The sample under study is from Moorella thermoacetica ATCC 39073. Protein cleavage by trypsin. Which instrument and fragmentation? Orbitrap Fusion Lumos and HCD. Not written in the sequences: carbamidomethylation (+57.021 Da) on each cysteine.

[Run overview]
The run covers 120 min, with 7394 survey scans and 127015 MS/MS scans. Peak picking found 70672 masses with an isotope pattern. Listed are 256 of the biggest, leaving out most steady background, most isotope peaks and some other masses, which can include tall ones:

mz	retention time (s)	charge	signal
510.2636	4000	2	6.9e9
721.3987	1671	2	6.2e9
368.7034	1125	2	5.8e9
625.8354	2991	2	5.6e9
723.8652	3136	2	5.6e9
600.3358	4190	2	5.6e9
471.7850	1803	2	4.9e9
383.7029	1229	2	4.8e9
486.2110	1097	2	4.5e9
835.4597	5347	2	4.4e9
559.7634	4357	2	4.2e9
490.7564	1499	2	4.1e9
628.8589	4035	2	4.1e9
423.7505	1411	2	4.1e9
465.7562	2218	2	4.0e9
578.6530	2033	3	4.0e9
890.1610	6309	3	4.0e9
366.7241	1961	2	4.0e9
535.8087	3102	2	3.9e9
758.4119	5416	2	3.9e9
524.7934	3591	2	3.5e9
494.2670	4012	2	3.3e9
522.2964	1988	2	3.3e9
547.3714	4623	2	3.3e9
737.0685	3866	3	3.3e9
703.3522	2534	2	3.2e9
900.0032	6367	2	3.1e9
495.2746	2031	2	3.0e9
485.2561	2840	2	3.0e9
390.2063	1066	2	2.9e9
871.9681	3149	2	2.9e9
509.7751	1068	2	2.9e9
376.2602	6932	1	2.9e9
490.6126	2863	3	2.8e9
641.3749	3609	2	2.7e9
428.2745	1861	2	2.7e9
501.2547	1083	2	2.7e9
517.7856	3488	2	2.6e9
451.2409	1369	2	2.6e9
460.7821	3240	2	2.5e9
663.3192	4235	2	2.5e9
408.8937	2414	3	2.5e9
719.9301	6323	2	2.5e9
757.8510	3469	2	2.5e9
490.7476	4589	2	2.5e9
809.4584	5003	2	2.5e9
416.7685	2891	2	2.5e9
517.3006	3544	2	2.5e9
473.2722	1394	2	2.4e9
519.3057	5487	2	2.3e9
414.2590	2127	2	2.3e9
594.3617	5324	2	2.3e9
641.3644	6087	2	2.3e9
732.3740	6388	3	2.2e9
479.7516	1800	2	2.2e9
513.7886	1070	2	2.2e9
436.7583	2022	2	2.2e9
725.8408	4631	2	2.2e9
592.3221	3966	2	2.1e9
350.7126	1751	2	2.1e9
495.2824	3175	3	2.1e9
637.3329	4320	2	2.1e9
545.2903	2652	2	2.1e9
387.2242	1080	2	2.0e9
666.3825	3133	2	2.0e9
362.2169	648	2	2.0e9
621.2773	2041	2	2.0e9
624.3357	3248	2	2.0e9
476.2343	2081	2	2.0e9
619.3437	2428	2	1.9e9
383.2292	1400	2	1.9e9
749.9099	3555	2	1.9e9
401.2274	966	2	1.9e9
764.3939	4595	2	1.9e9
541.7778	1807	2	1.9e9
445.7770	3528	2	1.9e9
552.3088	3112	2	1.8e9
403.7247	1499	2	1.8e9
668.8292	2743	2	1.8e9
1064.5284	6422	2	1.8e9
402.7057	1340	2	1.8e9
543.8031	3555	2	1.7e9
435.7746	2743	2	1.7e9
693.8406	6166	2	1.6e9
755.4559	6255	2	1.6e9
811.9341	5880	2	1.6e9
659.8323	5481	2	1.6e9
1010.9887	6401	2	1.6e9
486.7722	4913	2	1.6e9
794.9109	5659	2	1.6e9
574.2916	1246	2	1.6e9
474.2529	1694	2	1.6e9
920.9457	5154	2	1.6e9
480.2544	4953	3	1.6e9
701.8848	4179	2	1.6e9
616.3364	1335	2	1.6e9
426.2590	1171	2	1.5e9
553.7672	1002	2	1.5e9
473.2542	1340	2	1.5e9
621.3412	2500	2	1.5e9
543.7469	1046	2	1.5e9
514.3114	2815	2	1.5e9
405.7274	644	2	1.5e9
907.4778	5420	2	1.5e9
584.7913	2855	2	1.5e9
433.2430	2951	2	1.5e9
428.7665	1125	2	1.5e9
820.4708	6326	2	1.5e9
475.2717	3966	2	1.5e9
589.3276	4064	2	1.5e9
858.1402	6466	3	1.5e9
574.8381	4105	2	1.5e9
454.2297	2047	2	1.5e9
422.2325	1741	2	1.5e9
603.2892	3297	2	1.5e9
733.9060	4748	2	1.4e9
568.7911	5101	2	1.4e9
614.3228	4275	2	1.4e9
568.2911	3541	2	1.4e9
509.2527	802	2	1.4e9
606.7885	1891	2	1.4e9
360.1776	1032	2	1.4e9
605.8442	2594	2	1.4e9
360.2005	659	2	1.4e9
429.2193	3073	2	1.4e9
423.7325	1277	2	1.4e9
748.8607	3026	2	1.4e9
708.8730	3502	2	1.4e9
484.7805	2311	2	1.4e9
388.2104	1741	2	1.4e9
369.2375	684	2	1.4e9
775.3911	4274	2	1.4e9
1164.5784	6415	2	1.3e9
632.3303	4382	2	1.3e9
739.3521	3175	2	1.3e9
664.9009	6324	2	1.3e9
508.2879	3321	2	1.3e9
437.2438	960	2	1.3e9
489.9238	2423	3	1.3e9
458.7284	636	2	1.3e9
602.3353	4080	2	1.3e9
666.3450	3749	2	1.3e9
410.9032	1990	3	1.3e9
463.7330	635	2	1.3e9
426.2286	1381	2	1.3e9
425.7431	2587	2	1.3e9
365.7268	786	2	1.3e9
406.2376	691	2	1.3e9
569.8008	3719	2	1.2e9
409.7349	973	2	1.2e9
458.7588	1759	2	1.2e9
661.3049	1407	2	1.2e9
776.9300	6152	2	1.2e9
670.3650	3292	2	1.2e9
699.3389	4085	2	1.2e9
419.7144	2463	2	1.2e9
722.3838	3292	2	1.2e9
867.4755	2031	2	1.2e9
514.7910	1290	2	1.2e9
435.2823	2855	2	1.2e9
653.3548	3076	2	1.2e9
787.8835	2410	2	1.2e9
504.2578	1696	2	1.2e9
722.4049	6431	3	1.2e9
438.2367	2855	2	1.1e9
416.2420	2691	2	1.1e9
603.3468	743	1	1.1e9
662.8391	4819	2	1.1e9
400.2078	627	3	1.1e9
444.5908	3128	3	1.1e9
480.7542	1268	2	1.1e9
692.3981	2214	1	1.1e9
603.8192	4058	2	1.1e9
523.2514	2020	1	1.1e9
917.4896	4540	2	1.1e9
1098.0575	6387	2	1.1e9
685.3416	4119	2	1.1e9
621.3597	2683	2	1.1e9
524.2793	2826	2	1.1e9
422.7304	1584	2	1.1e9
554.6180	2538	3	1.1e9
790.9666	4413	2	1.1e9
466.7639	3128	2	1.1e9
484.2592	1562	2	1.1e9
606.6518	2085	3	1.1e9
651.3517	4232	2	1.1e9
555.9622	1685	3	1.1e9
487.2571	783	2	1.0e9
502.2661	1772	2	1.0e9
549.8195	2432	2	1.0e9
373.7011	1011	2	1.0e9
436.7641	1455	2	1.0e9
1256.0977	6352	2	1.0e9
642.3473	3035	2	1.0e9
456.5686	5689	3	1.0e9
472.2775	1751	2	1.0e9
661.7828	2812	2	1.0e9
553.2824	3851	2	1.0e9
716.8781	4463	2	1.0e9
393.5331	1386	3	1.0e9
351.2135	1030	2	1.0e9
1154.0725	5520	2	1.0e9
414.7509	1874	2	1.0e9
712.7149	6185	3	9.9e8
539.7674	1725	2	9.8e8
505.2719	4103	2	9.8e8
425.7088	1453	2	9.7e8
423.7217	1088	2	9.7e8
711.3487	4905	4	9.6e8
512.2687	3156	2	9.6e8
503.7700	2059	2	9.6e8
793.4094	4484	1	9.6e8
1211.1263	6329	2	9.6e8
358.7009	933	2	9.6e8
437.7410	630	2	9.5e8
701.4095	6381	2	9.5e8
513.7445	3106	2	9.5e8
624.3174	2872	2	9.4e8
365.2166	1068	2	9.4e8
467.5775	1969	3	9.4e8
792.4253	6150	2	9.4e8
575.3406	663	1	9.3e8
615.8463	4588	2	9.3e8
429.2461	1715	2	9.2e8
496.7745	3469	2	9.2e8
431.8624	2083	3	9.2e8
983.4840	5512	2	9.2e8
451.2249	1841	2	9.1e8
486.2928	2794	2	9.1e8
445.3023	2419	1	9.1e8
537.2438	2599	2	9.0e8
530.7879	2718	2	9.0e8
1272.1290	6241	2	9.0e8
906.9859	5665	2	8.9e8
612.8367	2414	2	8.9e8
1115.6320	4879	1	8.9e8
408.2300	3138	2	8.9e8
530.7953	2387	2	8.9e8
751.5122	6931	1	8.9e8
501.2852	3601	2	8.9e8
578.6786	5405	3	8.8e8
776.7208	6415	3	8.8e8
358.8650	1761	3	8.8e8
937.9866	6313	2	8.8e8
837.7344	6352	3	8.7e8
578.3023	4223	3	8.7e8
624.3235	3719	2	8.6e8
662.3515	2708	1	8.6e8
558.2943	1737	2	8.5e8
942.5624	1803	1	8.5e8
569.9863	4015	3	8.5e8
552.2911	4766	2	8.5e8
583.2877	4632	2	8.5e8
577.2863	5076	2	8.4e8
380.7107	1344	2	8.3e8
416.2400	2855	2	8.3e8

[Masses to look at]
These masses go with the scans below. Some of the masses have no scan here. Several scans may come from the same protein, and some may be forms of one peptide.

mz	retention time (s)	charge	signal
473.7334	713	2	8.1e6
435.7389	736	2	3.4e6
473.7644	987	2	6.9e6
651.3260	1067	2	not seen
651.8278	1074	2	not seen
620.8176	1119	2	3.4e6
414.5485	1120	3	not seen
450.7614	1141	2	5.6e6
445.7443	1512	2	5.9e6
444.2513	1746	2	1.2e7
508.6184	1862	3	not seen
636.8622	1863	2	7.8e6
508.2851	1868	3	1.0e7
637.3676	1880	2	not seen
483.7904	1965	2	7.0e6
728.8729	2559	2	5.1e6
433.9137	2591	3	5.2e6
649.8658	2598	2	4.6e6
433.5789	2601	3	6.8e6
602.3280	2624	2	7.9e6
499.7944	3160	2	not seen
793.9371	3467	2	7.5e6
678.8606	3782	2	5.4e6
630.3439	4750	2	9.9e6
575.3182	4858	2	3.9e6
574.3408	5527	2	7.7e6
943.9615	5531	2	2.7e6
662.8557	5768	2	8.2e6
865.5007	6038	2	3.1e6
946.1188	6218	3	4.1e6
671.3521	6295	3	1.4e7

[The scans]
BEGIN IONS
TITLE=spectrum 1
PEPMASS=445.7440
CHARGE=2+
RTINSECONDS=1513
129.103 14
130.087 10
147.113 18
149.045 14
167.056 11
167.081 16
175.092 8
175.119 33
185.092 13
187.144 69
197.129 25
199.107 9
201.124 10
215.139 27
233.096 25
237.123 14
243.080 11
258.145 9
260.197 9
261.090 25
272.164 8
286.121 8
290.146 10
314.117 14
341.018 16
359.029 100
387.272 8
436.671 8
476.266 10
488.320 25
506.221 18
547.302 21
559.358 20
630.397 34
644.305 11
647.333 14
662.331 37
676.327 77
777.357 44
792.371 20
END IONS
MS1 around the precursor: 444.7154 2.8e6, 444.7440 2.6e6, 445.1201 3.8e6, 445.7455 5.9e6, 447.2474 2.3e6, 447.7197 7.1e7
Peaks accounted for:
ion	m/z
y1 +R	175.119
y3 +VI	387.272
y4 +T	488.320
y5 +A	559.358
y6 +A	630.397
b2 +EM	261.090
b2-H2O	243.080
b3-H2O	314.117
a2	233.096
Best match: EMAATVIR 0.99
Protein: DNA topoisomerase I (Moth_0675, Q2RKN9)
Apparently also in the isolation window: IDDAMAVR, charge 2, m/z 445.72; its peaks: y4 476.266, y5 547.302, y6 662.331, y7 777.357

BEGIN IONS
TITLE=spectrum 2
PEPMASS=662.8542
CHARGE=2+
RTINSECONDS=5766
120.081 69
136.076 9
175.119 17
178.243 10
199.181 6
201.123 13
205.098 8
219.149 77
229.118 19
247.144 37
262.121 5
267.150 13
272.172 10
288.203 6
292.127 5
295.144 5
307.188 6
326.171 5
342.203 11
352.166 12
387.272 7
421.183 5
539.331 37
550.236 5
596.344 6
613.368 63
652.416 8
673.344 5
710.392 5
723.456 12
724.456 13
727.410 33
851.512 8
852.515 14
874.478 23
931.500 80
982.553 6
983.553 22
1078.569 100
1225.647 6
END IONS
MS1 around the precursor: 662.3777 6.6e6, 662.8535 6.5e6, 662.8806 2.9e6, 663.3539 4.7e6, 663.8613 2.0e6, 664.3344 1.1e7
Peaks accounted for:
ion	m/z
y1 +R	175.119
y2 +I	288.203
y3 +V	387.272
y5 +PE	613.368
y5++	307.188
y6 +N	727.410
y7 +F	874.478
y8 +G	931.500
y9 +F	1078.569
y10 +F	1225.647
b2 +VF	247.144
y5-NH3	596.344
a2	219.149
internal FG	205.098
internal FN	262.121
internal FF-CO	267.150
internal FF	295.144
internal PEV	326.171
internal FFG	352.166
imm(F)	120.081
Best match: VFFGFNPEVIR 0.99
Protein: DNA topoisomerase I (Moth_0675, Q2RKN9)
Apparently also in the isolation window: DLIMQAIPGIPR, charge 2, m/z 662.38; its peaks: b2 229.118, y2 272.172, b3 342.203, y5 539.331, y6 652.416, y7 723.456, y8 851.512, y9 982.553

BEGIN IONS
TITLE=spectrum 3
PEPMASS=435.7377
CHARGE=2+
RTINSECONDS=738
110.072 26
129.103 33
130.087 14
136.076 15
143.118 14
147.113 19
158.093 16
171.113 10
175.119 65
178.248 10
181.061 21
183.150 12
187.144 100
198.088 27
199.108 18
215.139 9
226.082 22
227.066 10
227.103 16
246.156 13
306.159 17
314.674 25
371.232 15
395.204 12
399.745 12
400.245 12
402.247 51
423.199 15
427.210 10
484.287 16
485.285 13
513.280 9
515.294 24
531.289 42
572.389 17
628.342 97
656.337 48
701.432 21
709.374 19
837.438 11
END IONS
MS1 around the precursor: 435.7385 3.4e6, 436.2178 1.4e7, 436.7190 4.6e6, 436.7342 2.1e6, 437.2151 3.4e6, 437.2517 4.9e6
Peaks accounted for:
ion	m/z
y1 +K	147.113
y4 +LHS	484.287
y6 +GD	656.337
b2 +TL	215.139
y1-H2O	129.103
y1-NH3	130.087
a2	187.144
internal GDLH	423.199
imm(H)	110.072
Best match: TLGDLHSK 0.50 or something unlisted 0.50
Protein: DNA topoisomerase I (Moth_0675, Q2RKN9), if the peptide is right

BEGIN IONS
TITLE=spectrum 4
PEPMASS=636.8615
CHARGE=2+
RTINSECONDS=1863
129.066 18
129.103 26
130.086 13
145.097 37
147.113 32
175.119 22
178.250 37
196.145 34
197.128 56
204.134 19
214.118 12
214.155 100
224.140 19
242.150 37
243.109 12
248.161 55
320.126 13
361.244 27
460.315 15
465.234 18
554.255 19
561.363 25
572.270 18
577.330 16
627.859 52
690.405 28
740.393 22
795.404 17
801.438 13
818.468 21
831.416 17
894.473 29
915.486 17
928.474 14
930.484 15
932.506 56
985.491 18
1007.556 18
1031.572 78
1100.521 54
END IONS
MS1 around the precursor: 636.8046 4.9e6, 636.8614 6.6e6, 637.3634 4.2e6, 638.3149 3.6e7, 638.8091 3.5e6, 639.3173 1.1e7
Peaks accounted for:
ion	m/z
y1 +K	147.113
y2 +T	248.161
y3 +I	361.244
y4 +V	460.315
y5 +T	561.363
y6 +E	690.405
y7 +Q	818.468
y8 +N	932.506
y9 +V	1031.572
b2 +QI	242.150
y1-H2O	129.103
y1-NH3	130.086
y7-NH3	801.438
y8-NH3	915.486
b2-H2O	224.140
b7-H2O	795.404
b8-H2O	894.473
b9-H2O	1007.556
a2	214.155
precursor-H2O++	627.859
internal VN	214.118
internal NQ	243.109
Best match: QIVNQETVITK 0.99
Protein: DNA topoisomerase I (Moth_0675, Q2RKN9)
Apparently also in the isolation window: TADGSTYTLTSR, charge 2, m/z 636.81; its peaks: y1 175.119, y5 577.330, y6 740.393, y8 928.474, y9 985.491, y10 1100.521

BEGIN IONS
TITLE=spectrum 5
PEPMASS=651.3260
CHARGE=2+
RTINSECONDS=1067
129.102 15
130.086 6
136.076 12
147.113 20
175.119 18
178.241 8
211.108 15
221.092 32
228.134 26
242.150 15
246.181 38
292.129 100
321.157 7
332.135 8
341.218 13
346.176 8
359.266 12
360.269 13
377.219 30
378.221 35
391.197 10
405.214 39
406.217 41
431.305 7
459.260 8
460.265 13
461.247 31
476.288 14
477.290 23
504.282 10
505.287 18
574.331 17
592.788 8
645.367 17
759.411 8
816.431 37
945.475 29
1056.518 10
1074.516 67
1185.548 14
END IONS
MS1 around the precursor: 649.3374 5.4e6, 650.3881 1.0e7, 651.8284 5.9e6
Peaks accounted for:
ion	m/z
y1 +R	175.119
y4 +SQA	461.247
y5 +I	574.331
y6 +A	645.367
y7 +N	759.411
y8 +G	816.431
y9 +E	945.475
y10 +E	1074.516
b2 +VQ	228.134
y11-NH3	1185.548
y11-H2O++	592.788
b2-NH3	211.108
Best match: VQEEGNAISQAR 0.99
Protein: DNA topoisomerase I (Moth_0675, Q2RKN9)

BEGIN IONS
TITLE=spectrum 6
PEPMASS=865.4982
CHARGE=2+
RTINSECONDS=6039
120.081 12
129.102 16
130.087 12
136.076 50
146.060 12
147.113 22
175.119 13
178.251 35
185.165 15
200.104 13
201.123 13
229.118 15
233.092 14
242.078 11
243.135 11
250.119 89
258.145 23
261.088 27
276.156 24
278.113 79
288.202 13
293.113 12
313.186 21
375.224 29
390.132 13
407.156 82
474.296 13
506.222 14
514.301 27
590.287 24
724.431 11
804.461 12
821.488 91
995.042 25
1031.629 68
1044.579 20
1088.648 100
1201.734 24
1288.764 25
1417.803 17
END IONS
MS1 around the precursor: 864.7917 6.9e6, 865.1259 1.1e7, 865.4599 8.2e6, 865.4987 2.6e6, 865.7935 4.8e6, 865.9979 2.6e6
Peaks accounted for:
ion	m/z
y1 +R	175.119
y2 +L	288.202
y4 +PE	514.301
y6 +PL	724.431
y7 +P	821.488
y9 +PL	1031.629
y10 +G	1088.648
y11 +L	1201.734
y12 +S	1288.764
y13 +E	1417.803
b2 +QA	200.104
b3 +L	313.186
y7-NH3	804.461
internal SLG	258.145
Best match: QALESLGPLPPLPELR 0.99
Protein: DNA topoisomerase I (Moth_0675, Q2RKN9)
Apparently also in the isolation window: NYEVVFVIRPDLEAEATTAVVEK, charge 3, m/z 864.79; its peaks: y1 147.113, y2 276.156, b2 278.113, y3 375.224, b3 407.156, y4 474.296, b4 506.222

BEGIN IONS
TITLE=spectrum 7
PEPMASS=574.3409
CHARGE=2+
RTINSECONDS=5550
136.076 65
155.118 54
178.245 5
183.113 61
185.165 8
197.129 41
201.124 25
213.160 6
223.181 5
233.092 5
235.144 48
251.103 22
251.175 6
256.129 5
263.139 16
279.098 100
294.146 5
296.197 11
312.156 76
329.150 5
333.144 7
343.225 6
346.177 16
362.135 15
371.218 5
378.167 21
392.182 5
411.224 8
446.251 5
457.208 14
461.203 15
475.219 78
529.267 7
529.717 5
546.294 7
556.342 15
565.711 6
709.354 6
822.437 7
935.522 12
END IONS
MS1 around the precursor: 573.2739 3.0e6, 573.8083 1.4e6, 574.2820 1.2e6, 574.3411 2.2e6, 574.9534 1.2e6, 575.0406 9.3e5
Peaks accounted for:
ion	m/z
y5	709.354
y6 +L	822.437
y7 +L	935.522
b2 +LV	213.160
y5-H2O++	346.177
a2	185.165
imm(Y)	136.076
Best match: LVLLEELYR 0.90
Protein: DNA topoisomerase I (Moth_0675, Q2RKN9)

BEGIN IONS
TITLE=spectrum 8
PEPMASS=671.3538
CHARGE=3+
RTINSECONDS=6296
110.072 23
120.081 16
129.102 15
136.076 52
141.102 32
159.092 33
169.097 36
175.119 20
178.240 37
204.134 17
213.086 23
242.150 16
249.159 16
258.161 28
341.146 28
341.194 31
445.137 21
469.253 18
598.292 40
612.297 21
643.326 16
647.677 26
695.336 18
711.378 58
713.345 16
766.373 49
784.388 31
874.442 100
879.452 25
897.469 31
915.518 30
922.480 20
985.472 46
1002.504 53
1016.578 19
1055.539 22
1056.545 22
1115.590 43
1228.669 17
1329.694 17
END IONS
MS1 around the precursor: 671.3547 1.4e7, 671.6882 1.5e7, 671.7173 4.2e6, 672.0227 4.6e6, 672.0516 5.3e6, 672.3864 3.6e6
Peaks accounted for:
ion	m/z
y2 +GK	204.134
y3 +H	341.194
y4 +Q	469.253
y5 +E	598.292
y6 +L	711.378
y7 +Y	874.442
y8 +Q	1002.504
y9 +L	1115.590
y10 +L	1228.669
y17++	922.480
y18+++ +P	647.677
b2 +AP	169.097
b7	612.297
b9 +AT	784.388
b10 +L	897.469
y1-H2O	129.102
y8-NH3	985.472
b9-H2O	766.373
b10-H2O	879.452
a2	141.102
internal LQ	242.150
internal PAGD	341.146
imm(H)	110.072
imm(Y)	136.076
Best match: APAGDSLATLLQYLEQHGK 0.99
Protein: DNA topoisomerase I (Moth_0675, Q2RKN9)

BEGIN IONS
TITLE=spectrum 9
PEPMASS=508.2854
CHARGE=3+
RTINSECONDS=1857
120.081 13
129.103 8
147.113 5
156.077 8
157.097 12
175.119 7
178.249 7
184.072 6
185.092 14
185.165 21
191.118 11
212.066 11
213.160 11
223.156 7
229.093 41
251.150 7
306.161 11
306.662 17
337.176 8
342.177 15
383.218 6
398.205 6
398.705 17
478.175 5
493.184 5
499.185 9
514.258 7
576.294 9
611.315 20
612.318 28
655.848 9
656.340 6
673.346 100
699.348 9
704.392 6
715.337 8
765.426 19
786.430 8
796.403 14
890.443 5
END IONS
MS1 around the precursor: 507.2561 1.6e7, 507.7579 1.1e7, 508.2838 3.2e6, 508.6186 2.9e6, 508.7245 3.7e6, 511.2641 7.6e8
Peaks accounted for:
ion	m/z
y1 +K	147.113
y7	890.443
y8++ +H	514.258
y11++ +IVA	655.848
b2 +LV	213.160
y1-H2O	129.103
a2	185.165
Best match: LVIVAHHDYLSQK 0.90
Protein: DNA topoisomerase I (Moth_0675, Q2RKN9)
Apparently also in the isolation window: NNLPAICGR, charge 2, m/z 507.76; its peaks: y1 175.119, b2 229.093, b3 342.177, y5 576.294, y6 673.346, y7 786.430

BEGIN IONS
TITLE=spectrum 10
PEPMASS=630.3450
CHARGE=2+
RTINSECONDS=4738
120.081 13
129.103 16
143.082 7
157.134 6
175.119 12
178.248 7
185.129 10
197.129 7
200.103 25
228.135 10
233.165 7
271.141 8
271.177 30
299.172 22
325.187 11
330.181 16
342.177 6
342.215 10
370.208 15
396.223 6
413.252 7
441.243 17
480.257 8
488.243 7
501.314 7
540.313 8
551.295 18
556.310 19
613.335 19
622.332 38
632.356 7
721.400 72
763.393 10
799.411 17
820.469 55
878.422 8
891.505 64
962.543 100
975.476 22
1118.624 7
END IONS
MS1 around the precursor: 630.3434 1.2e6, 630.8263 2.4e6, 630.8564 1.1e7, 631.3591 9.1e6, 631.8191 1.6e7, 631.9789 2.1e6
Peaks accounted for:
ion	m/z
y6	556.310
y7 +G	613.335
y8 +W	799.411
y1-H2O	129.103
y5-H2O	441.243
b3-H2O	330.181
imm(F)	120.081
Best match: VTFIWGPPGTGK 0.90
Protein: DNA topoisomerase I (Moth_0675, Q2RKN9)
Apparently also in the isolation window: AAGVAAVVAASFAR, charge 2, m/z 630.86; its peaks: b2 143.082, y1 175.119, b3 200.103, b4 299.172, b5 370.208, y4 480.257, b7 540.313, y5 551.295, y6 622.332, y7 721.400, y8 820.469, y9 891.505, y10 962.543

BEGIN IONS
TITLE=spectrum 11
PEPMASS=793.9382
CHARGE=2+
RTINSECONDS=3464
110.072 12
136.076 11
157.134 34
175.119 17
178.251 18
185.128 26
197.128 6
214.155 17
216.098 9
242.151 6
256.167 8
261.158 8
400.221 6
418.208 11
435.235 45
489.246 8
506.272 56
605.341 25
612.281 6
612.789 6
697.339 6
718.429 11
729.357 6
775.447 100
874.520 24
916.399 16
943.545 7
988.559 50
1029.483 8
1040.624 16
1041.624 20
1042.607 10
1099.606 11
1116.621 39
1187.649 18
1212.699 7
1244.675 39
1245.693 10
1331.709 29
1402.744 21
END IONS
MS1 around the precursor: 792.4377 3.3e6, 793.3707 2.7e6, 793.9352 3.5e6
Peaks accounted for:
ion	m/z
y1 +R	175.119
y3 +PY	435.235
y4 +A	506.272
y5 +V	605.341
y6 +L	718.429
y7 +G	775.447
y8 +V	874.520
y9 +N	988.559
y10 +Q	1116.621
y11 +A	1187.649
y12 +G	1244.675
y13 +S	1331.709
y14 +A	1402.744
b2 +AL	185.128
b3 +A	256.167
b5 +SG	400.221
y3-NH3	418.208
y4-NH3	489.246
a2	157.134
internal ASG	216.098
imm(Y)	136.076
Best match: ALASGAQNVGLVAPYR 0.99
Protein: DNA topoisomerase I (Moth_0675, Q2RKN9)

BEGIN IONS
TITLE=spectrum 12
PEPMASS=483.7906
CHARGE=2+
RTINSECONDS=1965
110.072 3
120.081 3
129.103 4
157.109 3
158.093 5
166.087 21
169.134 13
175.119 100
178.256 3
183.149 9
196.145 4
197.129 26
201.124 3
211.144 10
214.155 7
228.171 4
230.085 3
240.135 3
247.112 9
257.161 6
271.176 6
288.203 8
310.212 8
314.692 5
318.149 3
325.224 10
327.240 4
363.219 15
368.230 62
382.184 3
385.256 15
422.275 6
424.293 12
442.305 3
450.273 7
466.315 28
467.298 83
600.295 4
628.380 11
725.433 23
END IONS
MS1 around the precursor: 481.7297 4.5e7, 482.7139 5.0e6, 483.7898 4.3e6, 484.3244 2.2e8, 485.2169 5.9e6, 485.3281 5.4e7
Peaks accounted for:
ion	m/z
y1 +R	175.119
y6	628.380
y6++	314.692
y7 +P	725.433
y7++	363.219
y1-H2O	157.109
y1-NH3	158.093
y5-H2O++	257.161
a2	214.155
Best match: QLPPIATAR 0.45 or something unlisted 0.55
Protein: DNA topoisomerase I (Moth_0675, Q2RKN9), if the peptide is right

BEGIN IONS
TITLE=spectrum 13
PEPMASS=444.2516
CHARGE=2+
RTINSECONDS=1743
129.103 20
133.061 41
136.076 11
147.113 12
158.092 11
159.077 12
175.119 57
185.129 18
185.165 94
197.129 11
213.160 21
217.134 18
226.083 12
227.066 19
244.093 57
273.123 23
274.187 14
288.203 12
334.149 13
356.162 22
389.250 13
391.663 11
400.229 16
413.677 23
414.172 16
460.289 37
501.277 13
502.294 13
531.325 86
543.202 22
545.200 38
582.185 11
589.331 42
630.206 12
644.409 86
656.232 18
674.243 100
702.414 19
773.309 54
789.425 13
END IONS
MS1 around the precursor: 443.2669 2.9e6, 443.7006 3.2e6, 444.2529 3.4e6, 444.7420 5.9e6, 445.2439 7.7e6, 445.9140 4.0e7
Peaks accounted for:
ion	m/z
y1 +R	175.119
y2 +I	288.203
y3 +T	389.250
y4 +A	460.289
y5 +A	531.325
y6 +L	644.409
b2 +DQ	244.093
y1-NH3	158.092
b2-H2O	226.083
b2-NH3	227.066
Best match: DQLAATIR 0.99
Protein: DNA topoisomerase I (Moth_0675, Q2RKN9)

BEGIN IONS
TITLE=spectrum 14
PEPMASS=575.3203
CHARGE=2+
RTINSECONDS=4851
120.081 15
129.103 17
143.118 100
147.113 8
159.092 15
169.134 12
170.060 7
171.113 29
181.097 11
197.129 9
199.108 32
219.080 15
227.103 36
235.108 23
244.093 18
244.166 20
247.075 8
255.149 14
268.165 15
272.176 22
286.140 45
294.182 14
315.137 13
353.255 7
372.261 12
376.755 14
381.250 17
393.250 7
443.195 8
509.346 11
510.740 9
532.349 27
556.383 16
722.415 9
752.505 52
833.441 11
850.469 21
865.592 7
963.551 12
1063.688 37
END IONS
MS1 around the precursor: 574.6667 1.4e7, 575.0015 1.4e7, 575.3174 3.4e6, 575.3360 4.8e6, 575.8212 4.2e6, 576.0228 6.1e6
Peaks accounted for:
ion	m/z
y1 +K	147.113
y3 +FV	393.250
y6 +TDI	722.415
y7 +Q	850.469
y8 +L	963.551
y1-H2O	129.103
y7-NH3	833.441
a2	272.176
imm(F)	120.081
imm(W)	159.092
Best match: WLQTDIFVK 0.98
Protein: DNA topoisomerase I (Moth_0675, Q2RKN9)
Apparently also in the isolation window: GIDFPEPTLPVAIKPK, charge 3, m/z 574.67; its peaks: b2 171.113, y2 244.166, b3 286.140, y3 372.261, y5 556.383, y7 752.505, y8 865.592, y10 1063.688

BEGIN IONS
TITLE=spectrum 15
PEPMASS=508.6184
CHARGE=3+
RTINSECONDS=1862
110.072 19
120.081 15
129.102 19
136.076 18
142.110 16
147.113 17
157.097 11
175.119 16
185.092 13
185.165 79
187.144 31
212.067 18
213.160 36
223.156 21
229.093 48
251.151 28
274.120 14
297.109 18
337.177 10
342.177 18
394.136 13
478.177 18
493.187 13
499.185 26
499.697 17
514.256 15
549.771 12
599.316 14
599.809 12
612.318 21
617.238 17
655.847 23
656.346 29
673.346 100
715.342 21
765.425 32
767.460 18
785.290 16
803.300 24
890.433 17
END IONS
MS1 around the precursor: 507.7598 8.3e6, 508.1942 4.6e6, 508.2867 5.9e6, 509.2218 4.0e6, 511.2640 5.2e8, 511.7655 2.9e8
Peaks accounted for:
ion	m/z
y1 +K	147.113
y7	890.433
y8++ +H	514.256
y9++ +A	549.771
y11++ +IV	655.847
b2 +LV	213.160
y1-H2O	129.102
a2	185.165
imm(H)	110.072
imm(Y)	136.076
y11++ 13C	656.346
Best match: LVIVAHHDYLSQK as its M+1 isotope 0.99
Protein: DNA topoisomerase I (Moth_0675, Q2RKN9)

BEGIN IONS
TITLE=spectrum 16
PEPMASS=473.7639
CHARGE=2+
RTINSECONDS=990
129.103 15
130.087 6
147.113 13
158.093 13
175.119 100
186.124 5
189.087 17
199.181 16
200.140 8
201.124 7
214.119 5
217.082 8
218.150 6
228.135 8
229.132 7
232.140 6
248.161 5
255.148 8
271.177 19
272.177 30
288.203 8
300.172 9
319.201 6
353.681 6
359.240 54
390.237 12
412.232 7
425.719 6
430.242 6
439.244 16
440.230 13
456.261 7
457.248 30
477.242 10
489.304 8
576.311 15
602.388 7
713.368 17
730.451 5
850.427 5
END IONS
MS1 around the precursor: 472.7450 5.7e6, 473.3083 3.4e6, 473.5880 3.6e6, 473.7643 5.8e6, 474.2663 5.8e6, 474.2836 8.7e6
Peaks accounted for:
ion	m/z
y1 +K	147.113
y2 +A	218.150
y3 +T	319.201
y4 +A	390.237
y5 +V	489.304
y6 +L	602.388
y7 +Q	730.451
b2 +SE	217.082
y1-H2O	129.103
y1-NH3	130.087
y2-H2O	200.140
y2-NH3	201.124
a2	189.087
Best match: SEQLVATAK 0.99
Protein: DNA topoisomerase I (Moth_0675, Q2RKN9)

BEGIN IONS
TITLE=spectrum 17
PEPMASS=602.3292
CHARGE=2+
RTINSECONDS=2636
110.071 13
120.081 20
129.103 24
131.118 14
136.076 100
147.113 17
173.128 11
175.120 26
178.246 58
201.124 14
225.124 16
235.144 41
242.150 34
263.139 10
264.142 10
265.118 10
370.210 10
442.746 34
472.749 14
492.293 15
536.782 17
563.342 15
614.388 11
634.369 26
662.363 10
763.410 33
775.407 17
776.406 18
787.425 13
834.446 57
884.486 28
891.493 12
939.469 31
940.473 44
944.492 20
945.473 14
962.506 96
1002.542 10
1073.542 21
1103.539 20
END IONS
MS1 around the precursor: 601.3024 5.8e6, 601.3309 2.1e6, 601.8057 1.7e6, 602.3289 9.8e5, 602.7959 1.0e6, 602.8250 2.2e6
Peaks accounted for:
ion	m/z
y1 +R	175.120
y4 +GFI	492.293
y6 +AA	634.369
y7 +E	763.410
y8 +A	834.446
y9 +Q	962.506
b2 +LQ	242.150
b3 +Q	370.210
y9-H2O	944.492
y9-NH3	945.473
y9-H2O++	472.749
y10-NH3	1073.542
y10-H2O++	536.782
b2-NH3	225.124
imm(F)	120.081
Best match: LQQAEAAGFIR 0.99
Protein: DNA topoisomerase I (Moth_0675, Q2RKN9)

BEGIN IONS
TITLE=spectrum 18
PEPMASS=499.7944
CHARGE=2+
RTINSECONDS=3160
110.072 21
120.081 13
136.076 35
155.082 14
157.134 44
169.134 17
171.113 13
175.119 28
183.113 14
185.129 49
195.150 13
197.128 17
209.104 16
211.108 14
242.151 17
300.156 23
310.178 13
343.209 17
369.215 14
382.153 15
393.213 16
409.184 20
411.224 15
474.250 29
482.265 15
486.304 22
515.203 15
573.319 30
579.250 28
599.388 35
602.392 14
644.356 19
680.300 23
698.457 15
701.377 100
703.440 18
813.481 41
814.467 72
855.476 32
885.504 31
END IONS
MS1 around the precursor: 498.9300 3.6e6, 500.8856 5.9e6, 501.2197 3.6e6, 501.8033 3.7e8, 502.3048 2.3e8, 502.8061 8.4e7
Peaks accounted for:
ion	m/z
y1 +R	175.119
y3 +PA	343.209
y4 +M	474.250
y5 +V	573.319
y6 +A	644.356
y7 +G	701.377
y8 +L	814.467
y9 +A	885.504
b2 +IA	185.129
a2	157.134
internal LG	171.113
internal ALG	242.151
Best match: IALGAVMPAR 0.99
Protein: DNA topoisomerase I (Moth_0675, Q2RKN9)
Apparently also in the isolation window: LADVITPLR, charge 2, m/z 499.31; its peaks: b3 300.156, y4 486.304, y5 599.388, y6 698.457, y7 813.481

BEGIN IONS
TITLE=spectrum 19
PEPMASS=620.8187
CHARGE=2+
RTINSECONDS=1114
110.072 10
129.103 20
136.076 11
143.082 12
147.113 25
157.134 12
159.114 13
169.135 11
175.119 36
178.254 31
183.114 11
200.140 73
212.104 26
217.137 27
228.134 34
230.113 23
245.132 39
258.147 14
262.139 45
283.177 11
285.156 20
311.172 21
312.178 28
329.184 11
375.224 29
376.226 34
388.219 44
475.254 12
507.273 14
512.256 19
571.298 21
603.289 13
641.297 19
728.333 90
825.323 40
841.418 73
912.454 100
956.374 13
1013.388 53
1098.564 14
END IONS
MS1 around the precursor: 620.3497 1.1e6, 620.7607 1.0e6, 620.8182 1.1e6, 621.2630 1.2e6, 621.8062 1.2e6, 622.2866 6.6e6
Peaks accounted for:
ion	m/z
y1 +R	175.119
y2 +H	312.178
y4 +AE	512.256
y5 +E	641.297
y6 +S	728.333
y7 +L	841.418
y8 +A	912.454
y10 +SV	1098.564
b2 +AA	143.082
b3 +S	230.113
b4 +V	329.184
b3-H2O	212.104
b4-H2O	311.172
internal ASV	258.147
imm(H)	110.072
Best match: AASVALSEAEHR 0.99
Protein: DNA topoisomerase I (Moth_0675, Q2RKN9)

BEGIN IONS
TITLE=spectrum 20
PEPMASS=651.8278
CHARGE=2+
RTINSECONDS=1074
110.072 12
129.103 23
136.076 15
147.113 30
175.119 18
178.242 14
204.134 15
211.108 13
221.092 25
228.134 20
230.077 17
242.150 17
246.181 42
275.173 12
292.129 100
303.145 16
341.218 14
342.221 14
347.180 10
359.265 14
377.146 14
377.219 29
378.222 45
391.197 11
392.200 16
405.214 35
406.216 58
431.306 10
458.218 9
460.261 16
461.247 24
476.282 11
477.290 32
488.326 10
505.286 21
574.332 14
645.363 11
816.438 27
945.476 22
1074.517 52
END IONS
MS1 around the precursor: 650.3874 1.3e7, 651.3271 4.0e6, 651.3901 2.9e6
Peaks accounted for:
ion	m/z
y1 +R	175.119
y4 +SQA	461.247
y5 +I	574.332
y6 +A	645.363
y8 +GN	816.438
y9 +E	945.476
y10 +E	1074.517
b2 +VQ	228.134
b2-NH3	211.108
Best match: VQEEGNAISQAR as its M+1 isotope 0.99
Protein: DNA topoisomerase I (Moth_0675, Q2RKN9)

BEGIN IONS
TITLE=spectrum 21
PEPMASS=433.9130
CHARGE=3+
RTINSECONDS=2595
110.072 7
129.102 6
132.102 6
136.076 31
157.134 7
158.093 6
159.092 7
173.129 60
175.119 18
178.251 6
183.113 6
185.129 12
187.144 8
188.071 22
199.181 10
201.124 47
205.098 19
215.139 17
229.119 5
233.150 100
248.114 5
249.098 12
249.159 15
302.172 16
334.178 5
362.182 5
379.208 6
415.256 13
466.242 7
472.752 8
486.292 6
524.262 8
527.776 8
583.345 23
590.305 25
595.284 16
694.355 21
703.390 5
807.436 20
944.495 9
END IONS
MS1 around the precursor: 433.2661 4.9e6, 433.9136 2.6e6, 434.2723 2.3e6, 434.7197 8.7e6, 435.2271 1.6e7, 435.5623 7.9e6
Peaks accounted for:
ion	m/z
y1 +R	175.119
y3 +QY	466.242
y4 +E	595.284
y5 +V	694.355
y6 +L	807.436
y7 +H	944.495
y7++	472.752
y1-NH3	158.093
y8-H2O++	527.776
a2	199.181
internal LQH	379.208
imm(H)	110.072
imm(Y)	136.076
Best match: LLQHLVEQYR as its M+1 isotope 0.99
Protein: DNA topoisomerase I (Moth_0675, Q2RKN9)

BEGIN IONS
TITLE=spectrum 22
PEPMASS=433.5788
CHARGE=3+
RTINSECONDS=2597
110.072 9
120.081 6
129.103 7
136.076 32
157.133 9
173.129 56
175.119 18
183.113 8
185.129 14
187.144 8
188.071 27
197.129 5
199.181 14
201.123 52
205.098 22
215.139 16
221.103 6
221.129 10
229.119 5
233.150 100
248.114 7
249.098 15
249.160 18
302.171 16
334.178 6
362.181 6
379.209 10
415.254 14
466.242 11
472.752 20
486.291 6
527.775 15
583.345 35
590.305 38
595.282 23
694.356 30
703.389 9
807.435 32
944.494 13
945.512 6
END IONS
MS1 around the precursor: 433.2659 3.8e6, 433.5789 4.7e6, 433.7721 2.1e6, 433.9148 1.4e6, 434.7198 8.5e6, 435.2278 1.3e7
Peaks accounted for:
ion	m/z
y1 +R	175.119
y3 +QY	466.242
y4 +E	595.282
y5 +V	694.356
y6 +L	807.435
y7 +H	944.494
y7++	472.752
y8-H2O++	527.775
a2	199.181
internal LQH	379.209
imm(H)	110.072
imm(Y)	136.076
Best match: LLQHLVEQYR 0.99
Protein: DNA topoisomerase I (Moth_0675, Q2RKN9)

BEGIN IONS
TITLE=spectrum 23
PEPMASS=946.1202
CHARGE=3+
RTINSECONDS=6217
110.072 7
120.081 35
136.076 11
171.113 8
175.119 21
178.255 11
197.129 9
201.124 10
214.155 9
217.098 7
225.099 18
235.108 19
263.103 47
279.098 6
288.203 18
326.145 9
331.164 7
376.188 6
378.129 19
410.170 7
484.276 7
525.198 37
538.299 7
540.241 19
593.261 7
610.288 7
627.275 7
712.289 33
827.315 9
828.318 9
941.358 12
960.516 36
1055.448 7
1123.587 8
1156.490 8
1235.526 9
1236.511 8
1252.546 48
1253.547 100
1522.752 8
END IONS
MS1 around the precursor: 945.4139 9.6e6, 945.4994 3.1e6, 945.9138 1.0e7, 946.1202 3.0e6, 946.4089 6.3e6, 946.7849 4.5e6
Peaks accounted for:
ion	m/z
y1 +R	175.119
y2 +L	288.203
y8	960.516
y9 +Y	1123.587
a2	214.155
imm(H)	110.072
imm(F)	120.081
imm(Y)	136.076
Best match: QLGNPEGATHFNEGNFYPAFLEDLR 0.60 or something unlisted 0.40
Protein: DNA topoisomerase I (Moth_0675, Q2RKN9), if the peptide is right

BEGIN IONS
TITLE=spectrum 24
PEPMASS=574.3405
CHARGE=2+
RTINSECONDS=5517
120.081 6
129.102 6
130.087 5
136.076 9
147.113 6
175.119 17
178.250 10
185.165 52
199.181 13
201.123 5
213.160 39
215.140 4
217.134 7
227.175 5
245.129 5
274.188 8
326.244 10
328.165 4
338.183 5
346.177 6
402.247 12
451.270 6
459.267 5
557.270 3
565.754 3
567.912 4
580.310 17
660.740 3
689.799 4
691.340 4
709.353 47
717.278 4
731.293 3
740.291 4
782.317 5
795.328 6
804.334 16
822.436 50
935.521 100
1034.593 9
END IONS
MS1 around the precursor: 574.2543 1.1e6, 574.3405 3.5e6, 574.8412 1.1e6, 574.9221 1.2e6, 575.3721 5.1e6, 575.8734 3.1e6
Same precursor as scan 7. Shared peaks include that scan's b2, y5, y6 and y7.
Peaks accounted for:
ion	m/z
y1 +R	175.119
y2 +Y	338.183
y3 +L	451.270
y4 +E	580.310
y5 +E	709.353
y6 +L	822.436
y7 +L	935.521
y8 +V	1034.593
b2 +LV	213.160
b3 +L	326.244
y5-H2O	691.340
y5-H2O++	346.177
a2	185.165
internal LL-CO	199.181
internal LL	227.175
imm(Y)	136.076
Best match: LVLLEELYR 0.99
Protein: DNA topoisomerase I (Moth_0675, Q2RKN9)

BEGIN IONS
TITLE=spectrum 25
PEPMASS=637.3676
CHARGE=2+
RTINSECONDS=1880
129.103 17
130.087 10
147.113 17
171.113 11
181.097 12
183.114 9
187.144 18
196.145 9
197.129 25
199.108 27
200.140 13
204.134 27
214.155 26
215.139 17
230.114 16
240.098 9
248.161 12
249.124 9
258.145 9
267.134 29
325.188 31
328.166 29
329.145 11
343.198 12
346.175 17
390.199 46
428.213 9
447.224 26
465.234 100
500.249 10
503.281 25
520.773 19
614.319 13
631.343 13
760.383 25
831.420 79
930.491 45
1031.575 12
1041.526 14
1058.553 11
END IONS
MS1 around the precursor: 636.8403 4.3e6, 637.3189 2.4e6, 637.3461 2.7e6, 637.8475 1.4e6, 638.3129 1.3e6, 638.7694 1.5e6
Peaks accounted for:
ion	m/z
y1 +K	147.113
y2 +T	248.161
y9	1031.575
y1-H2O	129.103
y1-NH3	130.087
a2	214.155
Best match: QIVNQETVITK as its M+1 isotope 0.60 or something unlisted 0.40
Protein: DNA topoisomerase I (Moth_0675, Q2RKN9), if the peptide is right

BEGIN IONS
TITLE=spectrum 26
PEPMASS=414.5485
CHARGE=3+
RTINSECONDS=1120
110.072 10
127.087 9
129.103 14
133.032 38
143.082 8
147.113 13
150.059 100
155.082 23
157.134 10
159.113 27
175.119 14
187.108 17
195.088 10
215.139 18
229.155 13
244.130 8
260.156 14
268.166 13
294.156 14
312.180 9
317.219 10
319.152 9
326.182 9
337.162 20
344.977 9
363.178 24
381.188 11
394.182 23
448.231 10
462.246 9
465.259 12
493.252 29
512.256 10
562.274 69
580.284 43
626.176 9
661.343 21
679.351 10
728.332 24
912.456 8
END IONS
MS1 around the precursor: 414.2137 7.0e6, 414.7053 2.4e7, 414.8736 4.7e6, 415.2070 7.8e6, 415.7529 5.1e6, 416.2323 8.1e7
Peaks accounted for:
ion	m/z
y1 +R	175.119
y2 +H	312.180
y4 +AE	512.256
y6 +SE	728.332
y8 +AL	912.456
b2 +AA	143.082
imm(H)	110.072
Best match: AASVALSEAEHR as its M+1 isotope 0.85 or something unlisted 0.15
Protein: DNA topoisomerase I (Moth_0675, Q2RKN9)

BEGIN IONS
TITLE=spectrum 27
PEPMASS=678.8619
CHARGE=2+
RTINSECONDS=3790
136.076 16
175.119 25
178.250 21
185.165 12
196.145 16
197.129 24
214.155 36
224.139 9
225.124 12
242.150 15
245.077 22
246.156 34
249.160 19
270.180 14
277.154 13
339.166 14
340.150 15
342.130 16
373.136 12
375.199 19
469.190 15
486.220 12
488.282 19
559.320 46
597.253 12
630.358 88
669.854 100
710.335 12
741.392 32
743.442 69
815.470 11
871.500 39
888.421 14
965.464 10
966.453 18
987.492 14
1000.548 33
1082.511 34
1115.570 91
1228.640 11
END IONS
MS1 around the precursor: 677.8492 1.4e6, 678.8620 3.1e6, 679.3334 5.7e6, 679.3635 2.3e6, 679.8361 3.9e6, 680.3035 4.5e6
Peaks accounted for:
ion	m/z
y1 +R	175.119
y2 +A	246.156
y3 +E	375.199
y4 +I	488.282
y5 +A	559.320
y6 +A	630.358
y7 +L	743.442
y8 +Q	871.500
y9 +E	1000.548
y10 +D	1115.570
b2 +QL	242.150
b4 +DE	486.220
b2-H2O	224.139
b2-NH3	225.124
b3-H2O	339.166
b3-NH3	340.150
b4-NH3	469.190
b5-NH3	597.253
b6-NH3	710.335
a2	214.155
precursor-H2O++	669.854
internal DE	245.077
internal DEQ	373.136
Best match: QLDEQLAAIEAR 0.99
Protein: DNA topoisomerase I (Moth_0675, Q2RKN9)

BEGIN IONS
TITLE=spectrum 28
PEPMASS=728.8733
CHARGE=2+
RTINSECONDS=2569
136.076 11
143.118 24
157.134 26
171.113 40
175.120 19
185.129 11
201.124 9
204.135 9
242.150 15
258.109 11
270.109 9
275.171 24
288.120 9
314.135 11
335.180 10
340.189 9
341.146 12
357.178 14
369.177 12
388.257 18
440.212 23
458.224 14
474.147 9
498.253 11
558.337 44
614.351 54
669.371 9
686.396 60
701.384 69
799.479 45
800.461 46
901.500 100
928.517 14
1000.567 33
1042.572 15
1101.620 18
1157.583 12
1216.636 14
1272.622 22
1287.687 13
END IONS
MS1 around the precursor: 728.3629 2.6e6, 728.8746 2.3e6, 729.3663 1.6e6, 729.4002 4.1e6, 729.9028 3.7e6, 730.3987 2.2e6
Peaks accounted for:
ion	m/z
y1 +R	175.120
y6	558.337
y7 +Q	686.396
y8 +I	799.479
y9 +E	928.517
y10 +N	1042.572
y11 +D	1157.583
y12 +D	1272.622
b2 +AL	185.129
y7-NH3	669.371
a2	157.134
internal DDNE	474.147
Best match: ALDDNEIQGGAVVR 0.99
Protein: DNA topoisomerase I (Moth_0675, Q2RKN9)
Apparently also in the isolation window: VAADTVTVSPEIAGK, charge 2, m/z 729.40; its peaks: b2 171.113, y2 204.135, b3 242.150, y3 275.171, b4 357.178, y4 388.257, b5 458.224, y6 614.351, y7 701.384, y9 901.500, y10 1000.567, y11 1101.620, y13 1287.687

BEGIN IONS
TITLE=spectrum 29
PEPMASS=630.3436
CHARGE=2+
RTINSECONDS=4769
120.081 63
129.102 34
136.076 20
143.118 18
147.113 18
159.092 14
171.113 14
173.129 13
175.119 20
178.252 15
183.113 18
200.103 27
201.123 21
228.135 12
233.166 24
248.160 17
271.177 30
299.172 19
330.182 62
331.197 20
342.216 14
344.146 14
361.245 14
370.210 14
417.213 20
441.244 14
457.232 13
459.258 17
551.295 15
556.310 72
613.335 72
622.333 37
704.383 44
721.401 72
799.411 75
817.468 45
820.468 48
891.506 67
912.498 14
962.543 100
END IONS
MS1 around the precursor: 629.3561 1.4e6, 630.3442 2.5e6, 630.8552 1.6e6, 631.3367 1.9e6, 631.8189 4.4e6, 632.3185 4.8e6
Same precursor as scan 10. Shared peaks include that scan's y6, y7 and y8.
Peaks accounted for:
ion	m/z
y1 +K	147.113
y5	459.258
y6 +P	556.310
y7 +G	613.335
y8 +W	799.411
y9 +I	912.498
b2 +VT	201.123
b6	704.383
y1-H2O	129.102
y5-H2O	441.244
b2-H2O	183.113
b3-H2O	330.182
a2	173.129
imm(F)	120.081
imm(W)	159.092
Best match: VTFIWGPPGTGK 0.99
Protein: DNA topoisomerase I (Moth_0675, Q2RKN9)
Apparently also in the isolation window: AAGVAAVVAASFAR, charge 2, m/z 630.86; its peaks: y1 175.119, b3 200.103, b4 299.172, b5 370.210, y5 551.295, y6 622.333, y7 721.401, y8 820.468, y9 891.506, y10 962.543

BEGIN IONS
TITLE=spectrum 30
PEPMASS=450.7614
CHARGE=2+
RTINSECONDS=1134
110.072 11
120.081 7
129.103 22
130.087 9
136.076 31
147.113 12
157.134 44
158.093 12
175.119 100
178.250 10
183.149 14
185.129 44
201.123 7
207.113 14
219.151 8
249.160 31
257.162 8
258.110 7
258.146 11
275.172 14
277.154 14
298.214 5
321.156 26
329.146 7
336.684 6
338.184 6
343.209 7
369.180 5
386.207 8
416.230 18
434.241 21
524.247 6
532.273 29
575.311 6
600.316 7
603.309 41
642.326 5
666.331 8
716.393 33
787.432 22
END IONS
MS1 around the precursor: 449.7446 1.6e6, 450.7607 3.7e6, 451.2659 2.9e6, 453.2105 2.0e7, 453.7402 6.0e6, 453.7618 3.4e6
Peaks accounted for:
ion	m/z
y1 +K	147.113
y2 +Q	275.172
y5 +GAE	532.273
y6 +A	603.309
y7 +L	716.393
y8 +A	787.432
b2 +IA	185.129
b3 +L	298.214
y1-H2O	129.103
y1-NH3	130.087
y2-H2O	257.162
y2-NH3	258.146
y3-H2O	386.207
a2	157.134
internal GAE	258.110
internal AEQ	329.146
Best match: IALAGAEQK 0.99
Protein: DNA topoisomerase I (Moth_0675, Q2RKN9)

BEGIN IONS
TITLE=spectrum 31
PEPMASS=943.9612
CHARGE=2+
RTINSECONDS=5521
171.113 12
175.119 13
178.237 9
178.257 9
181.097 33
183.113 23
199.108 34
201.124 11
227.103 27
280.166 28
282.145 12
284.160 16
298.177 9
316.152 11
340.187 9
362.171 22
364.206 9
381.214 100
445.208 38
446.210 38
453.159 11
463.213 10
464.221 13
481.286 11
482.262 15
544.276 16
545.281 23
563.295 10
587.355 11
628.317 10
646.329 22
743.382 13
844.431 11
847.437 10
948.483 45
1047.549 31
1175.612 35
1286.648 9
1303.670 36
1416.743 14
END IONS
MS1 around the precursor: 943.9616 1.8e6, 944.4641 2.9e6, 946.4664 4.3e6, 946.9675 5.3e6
Peaks accounted for:
ion	m/z
y1 +R	175.119
y5	587.355
y7 +ME	847.437
y8 +T	948.483
y9 +V	1047.549
y10 +Q	1175.612
y11 +Q	1303.670
y12 +L	1416.743
y11-NH3	1286.648
b4-H2O	453.159
internal PEL	340.187
Best match: EDPELQQVTMEAVLER 0.99
Protein: DNA topoisomerase I (Moth_0675, Q2RKN9)

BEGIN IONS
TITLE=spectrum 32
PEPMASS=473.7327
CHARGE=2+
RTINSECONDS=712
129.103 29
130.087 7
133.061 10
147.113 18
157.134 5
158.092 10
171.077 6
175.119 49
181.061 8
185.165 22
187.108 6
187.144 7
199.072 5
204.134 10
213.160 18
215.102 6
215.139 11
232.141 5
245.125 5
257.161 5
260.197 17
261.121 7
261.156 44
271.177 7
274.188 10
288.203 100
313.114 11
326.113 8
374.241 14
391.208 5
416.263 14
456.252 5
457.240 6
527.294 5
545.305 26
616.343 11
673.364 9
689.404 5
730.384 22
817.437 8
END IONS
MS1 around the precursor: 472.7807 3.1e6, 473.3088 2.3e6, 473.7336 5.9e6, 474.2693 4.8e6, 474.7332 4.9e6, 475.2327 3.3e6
Peaks accounted for:
ion	m/z
y1 +R	175.119
y2 +I	288.203
y3 +Q	416.263
y4 +E	545.305
y5 +A	616.343
y6 +G	673.364
y7 +G	730.384
y1-NH3	158.092
y2-NH3	271.177
y4-H2O	527.294
b2-H2O	199.072
b4-H2O	313.114
Best match: ESGGAEQIR 0.99
Protein: DNA topoisomerase I (Moth_0675, Q2RKN9)

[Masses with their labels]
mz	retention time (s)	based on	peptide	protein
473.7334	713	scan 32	ESGGAEQIR	DNA topoisomerase I (Q2RKN9)
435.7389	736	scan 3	TLGDLHSK (only a guess)	DNA topoisomerase I (Q2RKN9), if the peptide is right
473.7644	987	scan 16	SEQLVATAK	DNA topoisomerase I (Q2RKN9)
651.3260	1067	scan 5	VQEEGNAISQAR	DNA topoisomerase I (Q2RKN9)
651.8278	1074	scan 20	VQEEGNAISQAR as its M+1 isotope	DNA topoisomerase I (Q2RKN9)
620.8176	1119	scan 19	AASVALSEAEHR	DNA topoisomerase I (Q2RKN9)
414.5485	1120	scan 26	AASVALSEAEHR as its M+1 isotope	DNA topoisomerase I (Q2RKN9)
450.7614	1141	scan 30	IALAGAEQK	DNA topoisomerase I (Q2RKN9)
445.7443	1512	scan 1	EMAATVIR	DNA topoisomerase I (Q2RKN9)
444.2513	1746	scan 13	DQLAATIR	DNA topoisomerase I (Q2RKN9)
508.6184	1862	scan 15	LVIVAHHDYLSQK as its M+1 isotope	DNA topoisomerase I (Q2RKN9)
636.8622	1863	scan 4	QIVNQETVITK	DNA topoisomerase I (Q2RKN9)
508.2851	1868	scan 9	LVIVAHHDYLSQK	DNA topoisomerase I (Q2RKN9)
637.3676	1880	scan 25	QIVNQETVITK as its M+1 isotope (uncertain)	DNA topoisomerase I (Q2RKN9), if the peptide is right
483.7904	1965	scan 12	QLPPIATAR (only a guess)	DNA topoisomerase I (Q2RKN9), if the peptide is right
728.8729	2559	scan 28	ALDDNEIQGGAVVR	DNA topoisomerase I (Q2RKN9)
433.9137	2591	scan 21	LLQHLVEQYR as its M+1 isotope	DNA topoisomerase I (Q2RKN9)
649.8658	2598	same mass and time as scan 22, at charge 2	LLQHLVEQYR	DNA topoisomerase I (Q2RKN9)
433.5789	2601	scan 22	LLQHLVEQYR	DNA topoisomerase I (Q2RKN9)
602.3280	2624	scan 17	LQQAEAAGFIR	DNA topoisomerase I (Q2RKN9)
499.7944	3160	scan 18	IALGAVMPAR	DNA topoisomerase I (Q2RKN9)
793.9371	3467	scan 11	ALASGAQNVGLVAPYR	DNA topoisomerase I (Q2RKN9)
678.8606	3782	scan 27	QLDEQLAAIEAR	DNA topoisomerase I (Q2RKN9)
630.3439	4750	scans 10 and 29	VTFIWGPPGTGK	DNA topoisomerase I (Q2RKN9)
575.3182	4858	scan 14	WLQTDIFVK	DNA topoisomerase I (Q2RKN9)
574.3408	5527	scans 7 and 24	LVLLEELYR	DNA topoisomerase I (Q2RKN9)
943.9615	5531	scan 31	EDPELQQVTMEAVLER	DNA topoisomerase I (Q2RKN9)
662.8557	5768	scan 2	VFFGFNPEVIR	DNA topoisomerase I (Q2RKN9)
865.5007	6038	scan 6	QALESLGPLPPLPELR	DNA topoisomerase I (Q2RKN9)
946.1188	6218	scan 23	QLGNPEGATHFNEGNFYPAFLEDLR (uncertain)	DNA topoisomerase I (Q2RKN9), if the peptide is right
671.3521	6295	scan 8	APAGDSLATLLQYLEQHGK	DNA topoisomerase I (Q2RKN9)

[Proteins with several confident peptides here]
- Scans 1, 2, 4, 5, 6, 7, 8, 9, 10, 11, 13, 14, 15, 16, 17, 18, 19, 20, 21, 22, 24, 26, 27, 28, 29, 30, 31 and 32: 22 peptides of DNA topoisomerase I (Moth_0675, Q2RKN9). These scans cover residues 24-32, 172-183, 221-234, 241-256, 280-287, 295-324, 334-344, 346-356, 358-368, 382-393, 399-414, 426-437, 440-447, 459-467, 524-532, 636-651, 656-665, 726-757 and 775-784 of its 1041 residues. Scans 3, 12, 23 and 25 may belong here too.